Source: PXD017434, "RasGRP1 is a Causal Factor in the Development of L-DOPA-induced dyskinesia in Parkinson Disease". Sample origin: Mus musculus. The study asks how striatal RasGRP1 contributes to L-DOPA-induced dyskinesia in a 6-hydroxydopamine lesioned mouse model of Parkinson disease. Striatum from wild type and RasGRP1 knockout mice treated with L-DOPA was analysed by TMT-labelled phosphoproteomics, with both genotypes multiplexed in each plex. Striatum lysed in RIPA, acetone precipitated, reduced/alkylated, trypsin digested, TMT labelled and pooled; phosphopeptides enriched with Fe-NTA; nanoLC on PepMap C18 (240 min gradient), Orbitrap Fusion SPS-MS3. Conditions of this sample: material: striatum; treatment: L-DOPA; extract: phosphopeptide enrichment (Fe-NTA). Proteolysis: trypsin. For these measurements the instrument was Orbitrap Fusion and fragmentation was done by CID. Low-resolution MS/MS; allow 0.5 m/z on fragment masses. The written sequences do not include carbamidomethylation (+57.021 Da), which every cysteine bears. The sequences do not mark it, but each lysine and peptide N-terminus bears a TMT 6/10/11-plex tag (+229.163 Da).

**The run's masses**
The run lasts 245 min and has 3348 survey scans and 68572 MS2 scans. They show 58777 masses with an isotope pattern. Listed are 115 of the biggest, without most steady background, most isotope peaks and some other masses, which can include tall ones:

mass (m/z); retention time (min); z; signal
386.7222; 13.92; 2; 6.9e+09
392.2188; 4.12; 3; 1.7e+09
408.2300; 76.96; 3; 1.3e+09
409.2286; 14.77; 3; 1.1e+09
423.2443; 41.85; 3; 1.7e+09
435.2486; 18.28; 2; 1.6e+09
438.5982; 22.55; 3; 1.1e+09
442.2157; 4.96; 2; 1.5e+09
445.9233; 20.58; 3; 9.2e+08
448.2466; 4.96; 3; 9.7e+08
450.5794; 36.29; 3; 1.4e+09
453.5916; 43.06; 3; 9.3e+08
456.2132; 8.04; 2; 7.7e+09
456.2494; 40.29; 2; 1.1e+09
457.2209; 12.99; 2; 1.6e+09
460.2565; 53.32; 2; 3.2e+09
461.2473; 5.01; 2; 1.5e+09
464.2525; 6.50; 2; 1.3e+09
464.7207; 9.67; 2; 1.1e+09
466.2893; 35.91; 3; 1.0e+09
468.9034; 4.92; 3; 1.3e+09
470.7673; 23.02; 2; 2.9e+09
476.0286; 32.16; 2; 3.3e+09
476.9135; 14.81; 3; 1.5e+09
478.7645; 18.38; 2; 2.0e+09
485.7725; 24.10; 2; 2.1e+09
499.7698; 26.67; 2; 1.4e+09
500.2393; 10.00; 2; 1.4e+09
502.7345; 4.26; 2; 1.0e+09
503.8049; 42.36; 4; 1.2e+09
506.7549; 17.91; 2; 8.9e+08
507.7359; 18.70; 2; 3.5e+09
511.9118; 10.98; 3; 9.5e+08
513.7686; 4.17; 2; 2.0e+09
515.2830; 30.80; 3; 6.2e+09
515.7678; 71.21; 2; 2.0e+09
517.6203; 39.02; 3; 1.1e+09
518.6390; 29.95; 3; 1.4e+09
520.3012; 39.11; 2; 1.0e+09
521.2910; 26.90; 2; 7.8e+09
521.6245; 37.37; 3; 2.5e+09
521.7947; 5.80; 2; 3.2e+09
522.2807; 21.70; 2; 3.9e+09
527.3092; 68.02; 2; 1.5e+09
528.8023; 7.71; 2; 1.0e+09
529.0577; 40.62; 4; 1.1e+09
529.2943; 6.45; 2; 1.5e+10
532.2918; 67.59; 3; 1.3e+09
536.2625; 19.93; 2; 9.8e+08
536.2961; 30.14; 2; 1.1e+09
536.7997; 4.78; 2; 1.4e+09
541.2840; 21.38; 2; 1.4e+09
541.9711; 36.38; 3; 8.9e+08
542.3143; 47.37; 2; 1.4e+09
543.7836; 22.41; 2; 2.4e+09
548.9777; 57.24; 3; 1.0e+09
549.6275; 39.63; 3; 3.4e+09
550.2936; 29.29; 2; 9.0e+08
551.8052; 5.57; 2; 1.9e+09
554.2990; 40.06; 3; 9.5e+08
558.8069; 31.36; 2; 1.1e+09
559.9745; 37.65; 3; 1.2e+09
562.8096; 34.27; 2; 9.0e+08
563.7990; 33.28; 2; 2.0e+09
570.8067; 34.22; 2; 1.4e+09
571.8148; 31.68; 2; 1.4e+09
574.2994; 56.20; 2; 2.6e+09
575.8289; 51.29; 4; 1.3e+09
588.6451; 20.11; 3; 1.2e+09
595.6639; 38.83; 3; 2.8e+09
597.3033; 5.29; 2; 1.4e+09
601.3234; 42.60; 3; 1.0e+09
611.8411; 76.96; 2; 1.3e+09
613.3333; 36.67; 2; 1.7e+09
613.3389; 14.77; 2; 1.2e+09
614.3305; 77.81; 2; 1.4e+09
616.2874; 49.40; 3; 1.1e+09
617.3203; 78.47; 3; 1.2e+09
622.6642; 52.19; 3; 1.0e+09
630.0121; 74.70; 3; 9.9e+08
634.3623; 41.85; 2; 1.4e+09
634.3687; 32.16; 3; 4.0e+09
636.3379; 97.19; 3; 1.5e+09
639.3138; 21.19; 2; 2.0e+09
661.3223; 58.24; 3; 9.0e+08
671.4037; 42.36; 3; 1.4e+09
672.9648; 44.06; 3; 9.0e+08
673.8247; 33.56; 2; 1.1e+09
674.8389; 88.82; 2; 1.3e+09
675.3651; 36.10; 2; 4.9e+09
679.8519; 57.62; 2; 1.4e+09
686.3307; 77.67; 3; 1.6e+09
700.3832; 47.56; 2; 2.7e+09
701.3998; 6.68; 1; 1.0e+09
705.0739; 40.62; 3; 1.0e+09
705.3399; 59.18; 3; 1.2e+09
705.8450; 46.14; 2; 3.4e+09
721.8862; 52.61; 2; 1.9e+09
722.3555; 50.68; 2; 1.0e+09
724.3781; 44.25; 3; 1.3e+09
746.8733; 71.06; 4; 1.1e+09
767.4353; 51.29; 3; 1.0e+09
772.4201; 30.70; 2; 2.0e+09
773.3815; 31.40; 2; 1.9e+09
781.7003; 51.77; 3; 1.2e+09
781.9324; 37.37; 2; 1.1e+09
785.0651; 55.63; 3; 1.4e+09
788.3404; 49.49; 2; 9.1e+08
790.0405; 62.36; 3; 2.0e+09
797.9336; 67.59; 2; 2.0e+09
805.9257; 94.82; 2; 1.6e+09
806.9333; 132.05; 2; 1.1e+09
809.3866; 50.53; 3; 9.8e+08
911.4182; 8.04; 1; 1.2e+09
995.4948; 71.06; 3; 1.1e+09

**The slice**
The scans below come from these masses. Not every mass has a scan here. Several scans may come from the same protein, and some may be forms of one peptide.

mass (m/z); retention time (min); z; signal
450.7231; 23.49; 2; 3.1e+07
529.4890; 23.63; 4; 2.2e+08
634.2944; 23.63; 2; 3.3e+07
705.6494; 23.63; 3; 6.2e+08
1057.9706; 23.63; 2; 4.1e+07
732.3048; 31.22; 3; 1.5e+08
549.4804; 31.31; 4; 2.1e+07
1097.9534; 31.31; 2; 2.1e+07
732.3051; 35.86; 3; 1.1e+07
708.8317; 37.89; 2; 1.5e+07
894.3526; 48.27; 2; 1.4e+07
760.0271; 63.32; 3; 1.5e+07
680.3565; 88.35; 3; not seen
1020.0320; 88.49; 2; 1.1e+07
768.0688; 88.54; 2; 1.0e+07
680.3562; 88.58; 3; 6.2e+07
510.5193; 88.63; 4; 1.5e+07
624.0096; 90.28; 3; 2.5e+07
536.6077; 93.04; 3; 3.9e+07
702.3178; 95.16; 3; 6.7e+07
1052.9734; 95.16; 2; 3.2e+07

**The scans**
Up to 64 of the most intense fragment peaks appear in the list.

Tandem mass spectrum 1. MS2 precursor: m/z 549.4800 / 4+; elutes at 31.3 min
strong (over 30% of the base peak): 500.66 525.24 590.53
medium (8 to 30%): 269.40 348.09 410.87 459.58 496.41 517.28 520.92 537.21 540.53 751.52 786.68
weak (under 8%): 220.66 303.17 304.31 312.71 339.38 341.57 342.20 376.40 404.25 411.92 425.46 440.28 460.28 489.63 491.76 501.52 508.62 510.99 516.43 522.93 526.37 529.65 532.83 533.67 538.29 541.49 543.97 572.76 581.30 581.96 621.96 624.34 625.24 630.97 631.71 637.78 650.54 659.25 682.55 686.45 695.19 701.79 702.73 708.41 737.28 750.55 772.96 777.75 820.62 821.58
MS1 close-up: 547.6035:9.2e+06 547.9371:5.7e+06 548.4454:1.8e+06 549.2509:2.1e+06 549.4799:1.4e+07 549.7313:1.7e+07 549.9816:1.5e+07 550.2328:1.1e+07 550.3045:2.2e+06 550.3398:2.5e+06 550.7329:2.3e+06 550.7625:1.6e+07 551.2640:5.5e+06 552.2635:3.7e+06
Labelled peaks: 303.17 y2 +QR, 440.28 y3 +H, 537.21 y4 +P, 269.40 y4++, 624.34 y5 +S, 348.09 y6++ +A, 590.53 y10++, 621.96 b8++, 686.45 b9++ +E, 786.68 b11++ +EA, 376.40 b5-H3PO4++, 459.58 b6-H3PO4++, 572.76 b8-H3PO4++, 737.28 b11-H3PO4++, 517.28 a3, 525.24 prec-H3PO4++++, 538.29 y4 M+1
Putative peptide: VSEHS(+79.97)S(+79.97)PEEEASPHQR - strong
Source protein: Protein phosphatase 1 regulatory subunit 1B (Ppp1r1b, Q60829)

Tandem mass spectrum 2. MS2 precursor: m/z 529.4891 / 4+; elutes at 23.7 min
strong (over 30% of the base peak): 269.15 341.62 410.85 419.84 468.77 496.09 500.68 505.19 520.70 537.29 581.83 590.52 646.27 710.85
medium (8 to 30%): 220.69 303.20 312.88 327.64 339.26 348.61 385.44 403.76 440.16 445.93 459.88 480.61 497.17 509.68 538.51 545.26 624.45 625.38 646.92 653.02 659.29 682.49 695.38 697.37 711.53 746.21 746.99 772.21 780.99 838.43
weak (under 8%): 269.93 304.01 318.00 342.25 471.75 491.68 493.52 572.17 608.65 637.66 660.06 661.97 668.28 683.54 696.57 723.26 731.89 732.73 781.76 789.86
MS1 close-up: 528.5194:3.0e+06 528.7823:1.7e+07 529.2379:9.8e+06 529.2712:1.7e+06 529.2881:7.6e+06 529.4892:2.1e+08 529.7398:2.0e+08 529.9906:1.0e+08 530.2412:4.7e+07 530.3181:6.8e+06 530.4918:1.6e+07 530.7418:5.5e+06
Relative to scan 1, the neutral mass is about 79.96 Da lighter. Shared peaks include that scan's y2, y3, y4, y4++, y5 and y10++. Shifted by that mass, divided by the ion's charge: that scan's b8++ to 581.83, b9++ to 646.27, b11++ to 746.21.
Labelled peaks: 303.20 y2 +QR, 440.16 y3 +H, 220.69 y3++, 537.29 y4 +P, 269.15 y4++, 624.45 y5 +S, 695.38 y6 +A, 590.52 y10++, 545.26 b3 +VSE, 682.49 b4 +H, 341.62 b4++, 385.44 b5++ +S, 581.83 b8++ +S(+79.97)PE, 646.27 b9++ +E, 710.85 b10++ +E, 746.21 b11++ +A, 668.28 y12-H3PO4++, 419.84 b6-H3PO4++, 661.97 b10-H3PO4++, 697.37 b11-H3PO4++, 780.99 b12-H2O++, 838.43 b13++ or b6-H3PO4, 505.19 prec-H3PO4++++, 625.38 y5 M+1
Putative peptide: VSEHSS(+79.97)PEEEASPHQR - strong or VSEHS(+79.97)SPEEEASPHQR - very weak
Localization is not certain.
Source protein: Protein phosphatase 1 regulatory subunit 1B (Ppp1r1b, Q60829)

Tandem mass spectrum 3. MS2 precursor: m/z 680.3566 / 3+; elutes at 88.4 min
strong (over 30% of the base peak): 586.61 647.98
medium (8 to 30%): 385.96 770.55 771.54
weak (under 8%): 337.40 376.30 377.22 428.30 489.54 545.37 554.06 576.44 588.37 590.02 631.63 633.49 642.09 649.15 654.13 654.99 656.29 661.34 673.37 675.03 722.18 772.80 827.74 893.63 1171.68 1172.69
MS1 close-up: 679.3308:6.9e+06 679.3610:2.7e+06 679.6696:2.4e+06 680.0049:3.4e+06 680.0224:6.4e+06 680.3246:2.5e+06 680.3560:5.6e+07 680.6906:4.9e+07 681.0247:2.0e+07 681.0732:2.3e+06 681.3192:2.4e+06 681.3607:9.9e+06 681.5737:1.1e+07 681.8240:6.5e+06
Labelled peaks: 376.30 y1 +K, 576.44 y3 +SL, 337.40 y4++ +P, 770.55 y5 +P, 385.96 y5++, 827.74 y12++, 1171.68 b8-H3PO4, 586.61 b8-H3PO4++, 647.98 prec-H3PO4+++, 771.54 y5 M+1, 1172.69 b8-H3PO4 M+1
Putative peptide: RPNPCAYT(+79.97)PPSLK - very strong
Source protein: Protein phosphatase 1 regulatory subunit 1B (Ppp1r1b, Q60829)

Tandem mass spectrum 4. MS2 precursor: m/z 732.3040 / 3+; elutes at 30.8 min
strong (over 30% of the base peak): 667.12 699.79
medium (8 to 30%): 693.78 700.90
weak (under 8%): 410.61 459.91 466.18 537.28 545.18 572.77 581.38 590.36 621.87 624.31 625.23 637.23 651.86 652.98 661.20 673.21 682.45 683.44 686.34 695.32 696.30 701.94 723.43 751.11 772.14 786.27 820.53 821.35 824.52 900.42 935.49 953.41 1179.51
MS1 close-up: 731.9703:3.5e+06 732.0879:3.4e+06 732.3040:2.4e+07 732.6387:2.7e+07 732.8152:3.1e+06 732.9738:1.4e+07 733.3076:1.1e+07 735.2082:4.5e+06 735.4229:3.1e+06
The same neutral mass as scan 1, at another charge and at about the same time. Recurring here: scan 1's b9++, b11++, y4 and y5.
Labelled peaks: 537.28 y4, 624.31 y5 +S, 695.32 y6 +A, 824.52 y7 +E, 953.41 y8 +E, 1179.51 y10 +PE, 686.34 b9++, 786.27 b11++ +EA, 581.38 y10-H2O++, 699.79 prec-H3PO4+++, 625.23 y5 M+1, 696.30 y6 M+1
Putative peptide: VSEHS(+79.97)S(+79.97)PEEEASPHQR - strong
Source protein: Protein phosphatase 1 regulatory subunit 1B (Ppp1r1b, Q60829)

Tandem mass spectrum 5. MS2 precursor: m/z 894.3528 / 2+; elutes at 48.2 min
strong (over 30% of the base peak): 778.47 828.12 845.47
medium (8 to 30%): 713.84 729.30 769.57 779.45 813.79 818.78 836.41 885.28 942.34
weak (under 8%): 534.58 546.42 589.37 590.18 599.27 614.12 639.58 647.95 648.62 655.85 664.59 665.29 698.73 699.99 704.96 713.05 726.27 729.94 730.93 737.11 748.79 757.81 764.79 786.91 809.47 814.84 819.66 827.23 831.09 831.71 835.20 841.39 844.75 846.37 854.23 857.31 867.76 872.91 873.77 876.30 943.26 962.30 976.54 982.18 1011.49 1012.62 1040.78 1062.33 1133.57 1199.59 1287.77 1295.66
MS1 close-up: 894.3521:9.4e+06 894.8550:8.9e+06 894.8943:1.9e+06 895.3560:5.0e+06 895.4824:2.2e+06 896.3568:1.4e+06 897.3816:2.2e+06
Labelled peaks: 589.37 b4, 726.27 b5 +H, 827.23 b6 +T, 942.34 b7 +D, 713.84 b11++, 809.47 b6-H2O, 1011.49 b8-H3PO4, 599.27 b10-H3PO4++, 729.30 b12-H3PO4++, 818.78 b13-H2O++, 778.47 b12++ or b13-H3PO4++, 828.12 b13++ or y7-H2O, 845.47 prec-H3PO4++, 885.28 prec-H2O++, 1012.62 b8-H3PO4 M+1
Putative peptide: GSSQHTDS(+79.97)GEMEVD - very strong
Source protein: Heat shock 70 kDa protein 4L (Hspa4l, P48722)

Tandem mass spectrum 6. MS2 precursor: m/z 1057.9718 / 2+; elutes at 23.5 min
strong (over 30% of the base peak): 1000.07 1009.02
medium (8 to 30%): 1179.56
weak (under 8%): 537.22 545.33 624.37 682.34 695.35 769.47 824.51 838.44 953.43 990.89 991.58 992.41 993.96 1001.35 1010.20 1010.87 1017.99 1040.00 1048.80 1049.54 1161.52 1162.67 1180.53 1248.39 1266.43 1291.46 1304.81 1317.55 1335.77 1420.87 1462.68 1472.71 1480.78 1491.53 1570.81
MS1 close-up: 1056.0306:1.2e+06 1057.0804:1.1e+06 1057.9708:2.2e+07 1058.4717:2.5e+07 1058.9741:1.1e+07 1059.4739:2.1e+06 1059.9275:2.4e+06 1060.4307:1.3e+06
Same neutral mass as scan 2, at another charge and at about the same time. The peaks in common include scan 2's b3, y4, y5 and y6.
Labelled peaks: 537.22 y4, 624.37 y5 +S, 695.35 y6 +A, 824.51 y7 +E, 953.43 y8 +E, 1179.56 y10 +PE, 545.33 b3 +VSE, 1472.71 y13-H3PO4, 838.44 b6-H3PO4, 1480.78 b12-H3PO4, 1009.02 prec-H3PO4++, 1180.53 y10 M+1
Putative peptide: VSEHSS(+79.97)PEEEASPHQR - strong or VSEHS(+79.97)SPEEEASPHQR - very weak
Localization is not certain.
Source protein: Protein phosphatase 1 regulatory subunit 1B (Ppp1r1b, Q60829)

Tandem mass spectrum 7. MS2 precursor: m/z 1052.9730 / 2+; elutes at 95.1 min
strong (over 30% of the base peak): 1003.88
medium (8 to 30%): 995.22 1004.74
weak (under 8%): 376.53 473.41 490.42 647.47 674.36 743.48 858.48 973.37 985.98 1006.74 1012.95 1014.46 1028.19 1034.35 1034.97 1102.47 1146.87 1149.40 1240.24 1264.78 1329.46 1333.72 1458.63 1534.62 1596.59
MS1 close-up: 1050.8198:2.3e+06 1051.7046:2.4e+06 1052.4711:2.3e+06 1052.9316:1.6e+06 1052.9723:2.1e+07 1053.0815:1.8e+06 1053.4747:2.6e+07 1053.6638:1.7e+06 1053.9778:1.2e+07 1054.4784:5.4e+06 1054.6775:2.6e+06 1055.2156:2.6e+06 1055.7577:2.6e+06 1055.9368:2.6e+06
Labelled peaks: 473.41 y2 +PK, 647.47 y4 +SS, 1034.35 y7 +EEE, 1149.40 y8 +D, 1458.63 b10, 1333.72 y10-H3PO4, 743.48 b5-H3PO4, 858.48 b6-H3PO4, 973.37 b7-H3PO4, 1102.47 b8-H3PO4, 1534.62 b12-H3PO4, 1003.88 prec-H3PO4++
Putative peptide: EMLAS(+79.97)DDEEESSPK - very strong
Source protein: Nexilin (Nexn, Q7TPW1)

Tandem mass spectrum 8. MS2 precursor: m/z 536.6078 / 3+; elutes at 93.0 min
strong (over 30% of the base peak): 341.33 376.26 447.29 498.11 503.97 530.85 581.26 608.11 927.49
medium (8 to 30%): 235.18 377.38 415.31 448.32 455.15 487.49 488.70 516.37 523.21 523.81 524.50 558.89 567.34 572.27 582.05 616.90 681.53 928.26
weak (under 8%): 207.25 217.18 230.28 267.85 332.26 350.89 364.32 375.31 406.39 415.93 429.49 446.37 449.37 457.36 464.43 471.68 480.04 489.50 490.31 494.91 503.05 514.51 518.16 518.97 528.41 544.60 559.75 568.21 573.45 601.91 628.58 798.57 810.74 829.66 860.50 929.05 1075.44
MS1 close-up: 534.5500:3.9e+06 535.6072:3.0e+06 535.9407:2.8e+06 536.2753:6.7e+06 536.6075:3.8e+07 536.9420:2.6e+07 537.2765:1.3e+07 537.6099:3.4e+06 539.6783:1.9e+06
Labelled peaks: 376.26 y1 +K, 447.29 y2 +A, 267.85 y3++ +S, 681.53 y4 +F, 341.33 y4++, 798.57 b5, 927.49 b6 +E, 464.43 b6++, 581.26 b8++ +FS, 616.90 b9++ +A, 523.81 y7-H2O++, 350.89 b5-H3PO4++, 415.31 b6-H3PO4++, 455.15 b6-H2O++, 488.70 b7-H3PO4++, 572.27 b8-H2O++, 608.11 b9-H2O++, 516.37 a3 or y3-H2O, 503.97 prec-H3PO4+++, 530.85 prec-H2O+++, 377.38 y1 M+1, 448.32 y2 M+1
Putative peptide: ISNS(+79.97)SEFSAK - moderate or IS(+79.97)NSSEFSAK - very weak or ISNSS(+79.97)EFSAK - very weak
Localization is not certain.
Source protein: Pleckstrin and Sec7 domain containing 3 (Psd3, Q8C0E9)

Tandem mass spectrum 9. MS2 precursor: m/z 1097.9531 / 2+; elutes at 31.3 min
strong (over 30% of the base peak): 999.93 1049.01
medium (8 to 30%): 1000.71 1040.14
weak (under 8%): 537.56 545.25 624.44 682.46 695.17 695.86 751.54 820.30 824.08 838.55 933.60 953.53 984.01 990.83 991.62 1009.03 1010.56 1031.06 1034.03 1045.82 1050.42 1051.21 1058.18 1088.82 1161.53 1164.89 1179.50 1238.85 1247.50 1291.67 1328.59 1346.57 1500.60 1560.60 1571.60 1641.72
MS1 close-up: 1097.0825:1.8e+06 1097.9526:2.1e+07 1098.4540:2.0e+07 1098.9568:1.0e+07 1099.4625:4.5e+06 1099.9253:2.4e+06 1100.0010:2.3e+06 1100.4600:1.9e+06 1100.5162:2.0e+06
Labelled peaks: 537.56 y4, 1179.50 y10, 751.54 b5-H3PO4, 1560.60 b12-H3PO4, 1049.01 prec-H3PO4++, 1088.82 prec-H2O++
Putative peptide: VSEHS(+79.97)S(+79.97)PEEEASPHQR - very strong
Source protein: Protein phosphatase 1 regulatory subunit 1B (Ppp1r1b, Q60829)

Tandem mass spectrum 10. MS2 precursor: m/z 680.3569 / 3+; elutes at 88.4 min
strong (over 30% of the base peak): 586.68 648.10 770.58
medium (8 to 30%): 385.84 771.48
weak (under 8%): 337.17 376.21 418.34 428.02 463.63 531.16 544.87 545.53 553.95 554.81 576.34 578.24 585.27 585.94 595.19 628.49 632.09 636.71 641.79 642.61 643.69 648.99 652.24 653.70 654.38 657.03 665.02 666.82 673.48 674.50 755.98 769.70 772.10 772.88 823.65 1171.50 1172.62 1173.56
Same precursor as scan 3 and at about the same time. Recurring here: that scan's y3, y5 and y5++.
Labelled peaks: 576.34 y3 +SLK, 770.58 y5 +PP, 385.84 y5++, 1171.50 b8-H3PO4, 586.68 b8-H3PO4++, 648.10 prec-H3PO4+++, 771.48 y5 M+1, 1172.62 b8-H3PO4 M+1
Putative peptide: RPNPCAYT(+79.97)PPSLK - very strong
Source protein: Protein phosphatase 1 regulatory subunit 1B (Ppp1r1b, Q60829)

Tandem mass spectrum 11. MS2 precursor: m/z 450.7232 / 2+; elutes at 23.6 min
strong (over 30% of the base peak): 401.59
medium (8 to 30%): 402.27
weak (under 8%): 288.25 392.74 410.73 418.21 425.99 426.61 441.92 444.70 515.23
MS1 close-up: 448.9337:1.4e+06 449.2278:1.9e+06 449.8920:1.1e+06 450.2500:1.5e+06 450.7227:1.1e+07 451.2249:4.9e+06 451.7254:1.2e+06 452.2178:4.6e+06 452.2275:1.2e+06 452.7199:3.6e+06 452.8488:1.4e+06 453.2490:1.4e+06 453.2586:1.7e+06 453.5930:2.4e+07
Labelled peaks: none made
Putative peptide: no peptide assigned

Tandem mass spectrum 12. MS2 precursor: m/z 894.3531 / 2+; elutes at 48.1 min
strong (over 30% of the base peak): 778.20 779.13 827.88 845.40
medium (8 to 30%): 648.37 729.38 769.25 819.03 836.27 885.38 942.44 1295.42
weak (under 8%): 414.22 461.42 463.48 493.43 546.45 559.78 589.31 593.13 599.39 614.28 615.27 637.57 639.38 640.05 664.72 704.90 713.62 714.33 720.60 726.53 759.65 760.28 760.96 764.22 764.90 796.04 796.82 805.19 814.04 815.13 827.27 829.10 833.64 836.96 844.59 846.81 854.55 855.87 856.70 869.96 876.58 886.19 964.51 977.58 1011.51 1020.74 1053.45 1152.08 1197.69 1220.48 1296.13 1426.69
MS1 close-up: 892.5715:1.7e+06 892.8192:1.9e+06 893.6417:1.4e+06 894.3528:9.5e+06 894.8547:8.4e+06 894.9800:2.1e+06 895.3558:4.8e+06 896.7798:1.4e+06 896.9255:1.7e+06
The same precursor as scan 5 and at about the same time. The peaks in common include that scan's b4, b5, b6 and b7.
Labelled peaks: 493.43 y4, 589.31 b4, 726.53 b5 +H, 827.27 b6 +T, 942.44 b7 +D, 1295.42 b10 +S(+79.97)GE, 648.37 b10++, 1426.69 b11 +M, 778.20 b12++ +E, 827.88 b13++ +V, 1011.51 b8-H3PO4, 1197.69 b10-H3PO4, 599.39 b10-H3PO4++, 729.38 b12-H3PO4++, 769.25 b12-H2O++, 819.03 b13-H2O++, 845.40 prec-H3PO4++, 885.38 prec-H2O++
Putative peptide: GSSQHTDS(+79.97)GEMEVD - very strong
Source protein: Heat shock 70 kDa protein 4L (Hspa4l, P48722)

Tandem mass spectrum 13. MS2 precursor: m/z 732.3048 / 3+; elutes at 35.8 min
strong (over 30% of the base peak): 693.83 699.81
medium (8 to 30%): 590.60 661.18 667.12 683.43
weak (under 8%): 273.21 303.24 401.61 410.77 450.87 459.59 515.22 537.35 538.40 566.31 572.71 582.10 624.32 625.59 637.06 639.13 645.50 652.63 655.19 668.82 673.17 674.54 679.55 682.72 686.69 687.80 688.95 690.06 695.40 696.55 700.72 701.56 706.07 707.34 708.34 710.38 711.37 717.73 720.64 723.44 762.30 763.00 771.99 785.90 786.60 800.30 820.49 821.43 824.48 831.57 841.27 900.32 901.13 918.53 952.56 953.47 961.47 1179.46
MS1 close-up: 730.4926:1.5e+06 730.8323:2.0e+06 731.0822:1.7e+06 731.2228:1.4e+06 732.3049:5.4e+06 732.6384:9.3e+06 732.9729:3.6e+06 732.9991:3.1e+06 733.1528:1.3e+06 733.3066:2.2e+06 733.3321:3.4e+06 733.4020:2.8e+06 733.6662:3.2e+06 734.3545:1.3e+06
The same neutral mass as scan 1, at another charge, but 5 min later. The peaks in common include scan 1's y2, y4, y5 and y10++.
Labelled peaks: 303.24 y2 +QR, 537.35 y4 +PH, 624.32 y5 +S, 695.40 y6 +A, 824.48 y7 +E, 953.47 y8 +E, 590.60 y10++ +PE, 918.53 b6-H3PO4, 572.71 b8-H3PO4++, 699.81 prec-H3PO4+++, 538.40 y4 M+1, 696.55 y6 M+1
Putative peptide: VSEHS(+79.97)S(+79.97)PEEEASPHQR - moderate or VS(+79.97)EHSS(+79.97)PEEEASPHQR - very weak or VS(+79.97)EHS(+79.97)SPEEEASPHQR - very weak
Localization is not certain.
Source protein: Protein phosphatase 1 regulatory subunit 1B (Ppp1r1b, Q60829)

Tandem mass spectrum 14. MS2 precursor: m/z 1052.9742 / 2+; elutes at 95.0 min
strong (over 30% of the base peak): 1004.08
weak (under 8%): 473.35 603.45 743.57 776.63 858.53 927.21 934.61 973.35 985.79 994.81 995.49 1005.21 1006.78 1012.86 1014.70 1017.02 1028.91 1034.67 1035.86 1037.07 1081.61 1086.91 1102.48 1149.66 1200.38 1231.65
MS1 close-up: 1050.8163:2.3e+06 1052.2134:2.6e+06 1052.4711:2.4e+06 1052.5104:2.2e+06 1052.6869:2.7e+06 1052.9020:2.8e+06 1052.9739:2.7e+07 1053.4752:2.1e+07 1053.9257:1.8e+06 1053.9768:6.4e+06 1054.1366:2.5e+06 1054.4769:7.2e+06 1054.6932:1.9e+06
Labelled peaks: 473.35 y2 +PK, 776.63 y5 +ESS, 1034.67 y7 +EE, 743.57 b5-H3PO4, 858.53 b6-H3PO4, 973.35 b7-H3PO4, 1231.65 b9-H3PO4, 1004.08 prec-H3PO4++, 1035.86 y7 M+1
Putative peptide: EMLAS(+79.97)DDEEESSPK - very strong
Source protein: Nexilin (Nexn, Q7TPW1)

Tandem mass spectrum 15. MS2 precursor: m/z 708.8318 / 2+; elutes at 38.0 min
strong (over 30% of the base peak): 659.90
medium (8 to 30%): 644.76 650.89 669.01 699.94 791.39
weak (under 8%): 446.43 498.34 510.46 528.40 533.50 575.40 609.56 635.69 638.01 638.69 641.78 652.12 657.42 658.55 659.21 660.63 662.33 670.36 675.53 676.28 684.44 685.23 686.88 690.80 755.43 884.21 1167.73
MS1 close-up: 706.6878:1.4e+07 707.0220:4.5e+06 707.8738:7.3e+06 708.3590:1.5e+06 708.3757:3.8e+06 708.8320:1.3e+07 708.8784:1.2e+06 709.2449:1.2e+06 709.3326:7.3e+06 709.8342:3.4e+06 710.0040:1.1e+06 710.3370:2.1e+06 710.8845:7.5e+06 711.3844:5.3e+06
Labelled peaks: 533.50 y5, 662.33 y6 +E, 791.39 y7 +E, 884.21 b5, 528.40 b3-H3PO4, 657.42 b4-H3PO4, 659.90 prec-H3PO4++, 699.94 prec-H2O++
Putative peptide: QS(+79.97)TEESTIGR - weak or QST(+79.97)EESTIGR - very weak
Localization is not certain.
Source protein: Zinc transporter ZIP10 (Slc39a10, Q6P5F6)

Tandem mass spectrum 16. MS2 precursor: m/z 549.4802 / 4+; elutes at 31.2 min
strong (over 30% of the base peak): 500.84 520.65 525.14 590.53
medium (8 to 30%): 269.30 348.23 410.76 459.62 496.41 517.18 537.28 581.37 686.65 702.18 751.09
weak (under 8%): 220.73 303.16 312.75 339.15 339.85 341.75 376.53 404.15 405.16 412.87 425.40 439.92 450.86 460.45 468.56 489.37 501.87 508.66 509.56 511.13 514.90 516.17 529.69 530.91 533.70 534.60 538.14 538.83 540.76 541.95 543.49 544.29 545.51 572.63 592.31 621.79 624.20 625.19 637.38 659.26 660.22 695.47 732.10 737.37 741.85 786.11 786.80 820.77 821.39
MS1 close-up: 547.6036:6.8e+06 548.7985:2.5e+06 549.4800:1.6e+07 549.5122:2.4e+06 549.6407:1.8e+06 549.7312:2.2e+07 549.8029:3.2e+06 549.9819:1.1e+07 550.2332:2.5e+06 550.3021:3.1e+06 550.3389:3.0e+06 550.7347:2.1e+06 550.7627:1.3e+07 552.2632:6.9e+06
Same precursor as scan 1 and at about the same time. Recurring here: scan 1's b9++, y2, y4, y4++, y6++ and y10++.
Labelled peaks: 303.16 y2 +QR, 537.28 y4 +PH, 269.30 y4++, 695.47 y6 +AS, 348.23 y6++, 590.53 y10++, 686.65 b9++, 751.09 b10++ +E, 581.37 y10-H2O++, 459.62 b6-H3PO4++, 637.38 b9-H3PO4++, 702.18 b10-H3PO4++, 737.37 b11-H3PO4++, 517.18 a3, 525.14 prec-H3PO4++++, 538.14 y4 M+1
Putative peptide: VSEHS(+79.97)S(+79.97)PEEEASPHQR - strong or VS(+79.97)EHSS(+79.97)PEEEASPHQR - very weak
Localization is not certain.
Source protein: Protein phosphatase 1 regulatory subunit 1B (Ppp1r1b, Q60829)

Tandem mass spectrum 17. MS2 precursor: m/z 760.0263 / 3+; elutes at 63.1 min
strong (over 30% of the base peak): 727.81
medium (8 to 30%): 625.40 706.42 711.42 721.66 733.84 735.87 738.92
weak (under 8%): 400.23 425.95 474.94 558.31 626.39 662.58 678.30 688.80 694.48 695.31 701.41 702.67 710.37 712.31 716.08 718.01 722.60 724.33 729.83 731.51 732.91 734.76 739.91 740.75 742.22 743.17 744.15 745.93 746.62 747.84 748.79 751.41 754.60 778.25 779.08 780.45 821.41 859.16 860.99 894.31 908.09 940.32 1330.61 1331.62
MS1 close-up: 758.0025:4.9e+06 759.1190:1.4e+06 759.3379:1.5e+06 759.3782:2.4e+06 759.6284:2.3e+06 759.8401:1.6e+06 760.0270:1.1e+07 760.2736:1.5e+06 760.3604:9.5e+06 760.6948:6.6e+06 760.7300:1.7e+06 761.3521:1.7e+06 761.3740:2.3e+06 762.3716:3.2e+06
Labelled peaks: 400.23 y3 +PQR, 625.40 y5 +PQ, 474.94 y7++ +RS(+79.97), 744.15 b12++, 425.95 y7-H3PO4++, 778.25 b13-H3PO4++, 727.81 prec-H3PO4+++
Putative peptide: AWAPPASSM(+15.99)ADRS(+79.97)PQPQR - moderate or AWAPPAS(+79.97)SM(+15.99)ADRSPQPQR - very weak or AWAPPASS(+79.97)M(+15.99)ADRSPQPQR - very weak
Localization is not certain.
Source protein: Synaptopodin (Synpo, Q8CC35)

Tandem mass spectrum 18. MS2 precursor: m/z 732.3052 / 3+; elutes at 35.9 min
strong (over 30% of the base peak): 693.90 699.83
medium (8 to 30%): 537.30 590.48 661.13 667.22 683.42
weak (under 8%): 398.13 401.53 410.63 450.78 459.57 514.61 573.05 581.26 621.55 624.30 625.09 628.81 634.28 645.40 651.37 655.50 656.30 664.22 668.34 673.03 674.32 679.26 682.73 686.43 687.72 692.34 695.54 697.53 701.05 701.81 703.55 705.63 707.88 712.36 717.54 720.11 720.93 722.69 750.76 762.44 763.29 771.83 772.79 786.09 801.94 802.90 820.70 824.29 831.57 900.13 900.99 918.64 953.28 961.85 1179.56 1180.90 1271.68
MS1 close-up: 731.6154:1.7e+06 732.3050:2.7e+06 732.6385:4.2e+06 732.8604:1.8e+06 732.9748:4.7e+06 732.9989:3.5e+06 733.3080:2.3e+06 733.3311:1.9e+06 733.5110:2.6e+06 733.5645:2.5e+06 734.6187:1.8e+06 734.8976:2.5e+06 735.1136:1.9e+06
Same neutral mass as scan 16, in a different charge state, but 5 min later. A modification may sit on another residue here, which would move the fragments between the two sites. The peaks in common include scan 16's b9++, b10++, y4 and y10++.
Labelled peaks: 537.30 y4, 624.30 y5 +S, 824.29 y7 +EA, 1179.56 y10 +PEE, 590.48 y10++, 762.44 b4, 686.43 b9++, 750.76 b10++ +E, 573.05 b8-H3PO4++, 701.81 b10-H3PO4++, 961.85 b15-H3PO4++, 699.83 prec-H3PO4+++
Putative peptide: VS(+79.97)EHSS(+79.97)PEEEASPHQR - moderate or VS(+79.97)EHS(+79.97)SPEEEASPHQR - very weak
Localization is not certain.
Source protein: Protein phosphatase 1 regulatory subunit 1B (Ppp1r1b, Q60829)

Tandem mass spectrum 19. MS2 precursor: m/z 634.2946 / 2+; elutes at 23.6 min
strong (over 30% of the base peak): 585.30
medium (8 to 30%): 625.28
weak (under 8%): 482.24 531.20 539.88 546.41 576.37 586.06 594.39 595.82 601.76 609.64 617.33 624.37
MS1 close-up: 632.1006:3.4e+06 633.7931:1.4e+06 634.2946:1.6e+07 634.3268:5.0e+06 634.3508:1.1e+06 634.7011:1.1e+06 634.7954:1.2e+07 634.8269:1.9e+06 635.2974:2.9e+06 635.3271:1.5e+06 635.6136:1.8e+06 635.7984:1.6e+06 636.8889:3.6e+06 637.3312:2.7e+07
Labelled peaks: 624.37 y6, 546.41 b3-H3PO4, 617.33 b4-H3PO4, 585.30 prec-H3PO4++, 625.28 prec-H2O++
Putative peptide: SCS(+79.97)AAGLHR - weak or S(+79.97)CSAAGLHR - weak
Localization is not certain.
Source protein: 5'-AMP-activated protein kinase catalytic subunit alpha-2 (Prkaa2, Q8BRK8)

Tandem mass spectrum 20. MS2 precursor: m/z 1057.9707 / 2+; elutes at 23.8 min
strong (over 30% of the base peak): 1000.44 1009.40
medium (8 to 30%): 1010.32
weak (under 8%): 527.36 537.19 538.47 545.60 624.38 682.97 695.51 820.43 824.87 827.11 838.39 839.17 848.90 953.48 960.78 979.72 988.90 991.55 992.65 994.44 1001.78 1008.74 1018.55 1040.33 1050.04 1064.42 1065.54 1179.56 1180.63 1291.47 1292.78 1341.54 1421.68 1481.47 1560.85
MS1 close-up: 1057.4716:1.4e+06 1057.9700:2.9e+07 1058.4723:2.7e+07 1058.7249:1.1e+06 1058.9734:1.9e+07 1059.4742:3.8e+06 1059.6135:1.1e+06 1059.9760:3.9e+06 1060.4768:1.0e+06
Labelled peaks: 537.19 y4, 624.38 y5 +S, 695.51 y6 +A, 1179.56 y10, 527.36 b3-H2O, 838.39 b6-H3PO4, 1009.40 prec-H3PO4++
Putative peptide: VSEHSS(+79.97)PEEEASPHQR - weak or VS(+79.97)EHSSPEEEASPHQR - very weak or VSEHS(+79.97)SPEEEASPHQR - very weak
Localization is not certain.
Source protein: Protein phosphatase 1 regulatory subunit 1B (Ppp1r1b, Q60829)

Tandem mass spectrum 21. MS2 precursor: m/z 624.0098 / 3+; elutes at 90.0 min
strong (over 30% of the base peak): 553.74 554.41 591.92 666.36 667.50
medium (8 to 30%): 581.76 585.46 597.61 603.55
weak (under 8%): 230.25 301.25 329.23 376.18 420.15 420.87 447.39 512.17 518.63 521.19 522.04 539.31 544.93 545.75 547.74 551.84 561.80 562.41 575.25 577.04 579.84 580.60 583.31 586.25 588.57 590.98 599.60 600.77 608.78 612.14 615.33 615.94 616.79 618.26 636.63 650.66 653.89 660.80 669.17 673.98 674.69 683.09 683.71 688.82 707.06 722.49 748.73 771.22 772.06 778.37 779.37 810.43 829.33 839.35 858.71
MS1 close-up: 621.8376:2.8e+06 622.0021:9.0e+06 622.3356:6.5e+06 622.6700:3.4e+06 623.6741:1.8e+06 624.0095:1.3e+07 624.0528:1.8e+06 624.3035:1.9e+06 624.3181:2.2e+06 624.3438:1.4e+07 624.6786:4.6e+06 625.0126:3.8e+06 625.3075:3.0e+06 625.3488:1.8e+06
Labelled peaks: 666.36 y6, 329.23 b1 +V, 585.46 y10-H2O++, 722.49 y14-H3PO4++, 553.74 b9-H3PO4++, 667.50 y6 M+1
Putative peptide: VPGSLRPST(+79.97)PPPLSR - moderate
Source protein: Isoform 3 of Triple functional domain protein (Trio, Q0KL02-3) (or a close relative), if the peptide is right

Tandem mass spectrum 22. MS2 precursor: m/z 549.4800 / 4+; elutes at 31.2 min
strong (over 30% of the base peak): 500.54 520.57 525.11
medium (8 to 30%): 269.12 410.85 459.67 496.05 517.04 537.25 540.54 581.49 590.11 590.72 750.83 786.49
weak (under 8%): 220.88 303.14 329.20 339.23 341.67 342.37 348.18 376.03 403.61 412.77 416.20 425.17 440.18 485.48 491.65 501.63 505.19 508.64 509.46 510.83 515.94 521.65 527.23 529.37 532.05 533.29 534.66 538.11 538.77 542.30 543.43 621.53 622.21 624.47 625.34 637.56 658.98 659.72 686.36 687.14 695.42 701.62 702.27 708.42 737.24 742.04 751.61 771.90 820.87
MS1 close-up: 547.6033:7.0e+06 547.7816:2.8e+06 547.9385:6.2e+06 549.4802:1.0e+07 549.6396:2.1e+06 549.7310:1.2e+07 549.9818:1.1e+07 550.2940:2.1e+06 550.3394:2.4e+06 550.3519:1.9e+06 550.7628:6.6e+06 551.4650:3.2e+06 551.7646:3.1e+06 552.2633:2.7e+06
The same precursor as scan 1 and at about the same time. Shared peaks include that scan's b11++, y2, y3, y4, y4++ and y10++.
Labelled peaks: 303.14 y2 +QR, 440.18 y3 +H, 537.25 y4 +P, 269.12 y4++, 695.42 y6 +AS, 590.72 y10++, 750.83 b10++, 786.49 b11++ +A, 581.49 y10-H2O++, 459.67 b6-H3PO4++, 637.56 b9-H3PO4++, 737.24 b11-H3PO4++, 525.11 prec-H3PO4++++, 538.11 y4 M+1
Putative peptide: VSEHS(+79.97)S(+79.97)PEEEASPHQR - strong or VS(+79.97)EHSS(+79.97)PEEEASPHQR - very weak
Localization is not certain.
Source protein: Protein phosphatase 1 regulatory subunit 1B (Ppp1r1b, Q60829)

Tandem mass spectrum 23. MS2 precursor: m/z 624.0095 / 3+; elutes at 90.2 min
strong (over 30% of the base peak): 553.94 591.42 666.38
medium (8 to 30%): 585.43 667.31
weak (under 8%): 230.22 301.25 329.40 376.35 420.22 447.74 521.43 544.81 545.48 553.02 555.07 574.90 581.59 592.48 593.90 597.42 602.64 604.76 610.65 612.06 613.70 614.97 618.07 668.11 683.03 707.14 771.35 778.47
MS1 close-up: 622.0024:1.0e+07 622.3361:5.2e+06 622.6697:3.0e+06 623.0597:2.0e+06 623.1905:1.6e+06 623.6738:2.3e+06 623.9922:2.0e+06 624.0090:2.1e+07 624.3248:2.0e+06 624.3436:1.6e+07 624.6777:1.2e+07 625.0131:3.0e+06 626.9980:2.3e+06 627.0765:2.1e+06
Labelled peaks: 666.38 y6, 771.35 y14++, 329.40 b1 +V, 420.22 b6++, 585.43 y10-H2O++, 553.94 b9-H3PO4++, 591.42 prec-H3PO4+++, 667.31 y6 M+1
Putative peptide: VPGSLRPST(+79.97)PPPLSR - moderate or VPGSLRPS(+79.97)TPPPLSR - very weak
Localization is not certain.
Source protein: Isoform 3 of Triple functional domain protein (Trio, Q0KL02-3) (or a close relative)

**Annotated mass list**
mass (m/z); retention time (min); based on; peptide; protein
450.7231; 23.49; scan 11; unassigned; -
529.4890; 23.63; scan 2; VSEHSS(+79.97)PEEEASPHQR (site uncertain); Ppp1r1b
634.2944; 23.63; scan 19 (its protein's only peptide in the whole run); SCS(+79.97)AAGLHR (site uncertain); Prkaa2 (rests on one peptide)
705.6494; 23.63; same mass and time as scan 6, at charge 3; VSEHSS(+79.97)PEEEASPHQR (site uncertain); Ppp1r1b
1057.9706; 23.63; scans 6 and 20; VSEHSS(+79.97)PEEEASPHQR (site uncertain); Ppp1r1b
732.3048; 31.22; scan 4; VSEHS(+79.97)S(+79.97)PEEEASPHQR; Ppp1r1b
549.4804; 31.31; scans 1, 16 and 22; VSEHS(+79.97)S(+79.97)PEEEASPHQR; Ppp1r1b
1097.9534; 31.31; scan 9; VSEHS(+79.97)S(+79.97)PEEEASPHQR; Ppp1r1b
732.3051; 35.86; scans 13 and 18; VS(+79.97)EHSS(+79.97)PEEEASPHQR (site uncertain); Ppp1r1b
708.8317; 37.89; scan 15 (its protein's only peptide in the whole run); QS(+79.97)TEESTIGR (site uncertain); Slc39a10 (rests on one peptide)
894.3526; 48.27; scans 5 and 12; GSSQHTDS(+79.97)GEMEVD; Hspa4l
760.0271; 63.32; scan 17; AWAPPASSM(+15.99)ADRS(+79.97)PQPQR (site uncertain); Synpo
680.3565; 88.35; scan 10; RPNPCAYT(+79.97)PPSLK; Ppp1r1b
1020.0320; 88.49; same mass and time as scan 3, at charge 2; RPNPCAYT(+79.97)PPSLK; Ppp1r1b
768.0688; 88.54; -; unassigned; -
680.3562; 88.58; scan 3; RPNPCAYT(+79.97)PPSLK; Ppp1r1b
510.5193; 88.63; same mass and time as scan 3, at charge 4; RPNPCAYT(+79.97)PPSLK; Ppp1r1b
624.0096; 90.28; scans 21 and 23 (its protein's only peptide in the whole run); VPGSLRPST(+79.97)PPPLSR (site uncertain); Trio (or a close relative) (rests on one peptide)
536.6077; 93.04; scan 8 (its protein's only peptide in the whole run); ISNS(+79.97)SEFSAK (site uncertain); Psd3 (rests on one peptide)
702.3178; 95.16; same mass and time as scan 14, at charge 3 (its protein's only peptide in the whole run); EMLAS(+79.97)DDEEESSPK; Nexn (rests on one peptide)
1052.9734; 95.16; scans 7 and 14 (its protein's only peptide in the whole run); EMLAS(+79.97)DDEEESSPK; Nexn (rests on one peptide)

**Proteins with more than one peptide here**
- Scans 1, 2, 3, 4, 6, 9, 10, 13, 16, 18, 20 and 22: 2 peptides of Protein phosphatase 1 regulatory subunit 1B (Ppp1r1b, Q60829). These scans cover residues 41-56 and 68-80 of its 194 residues.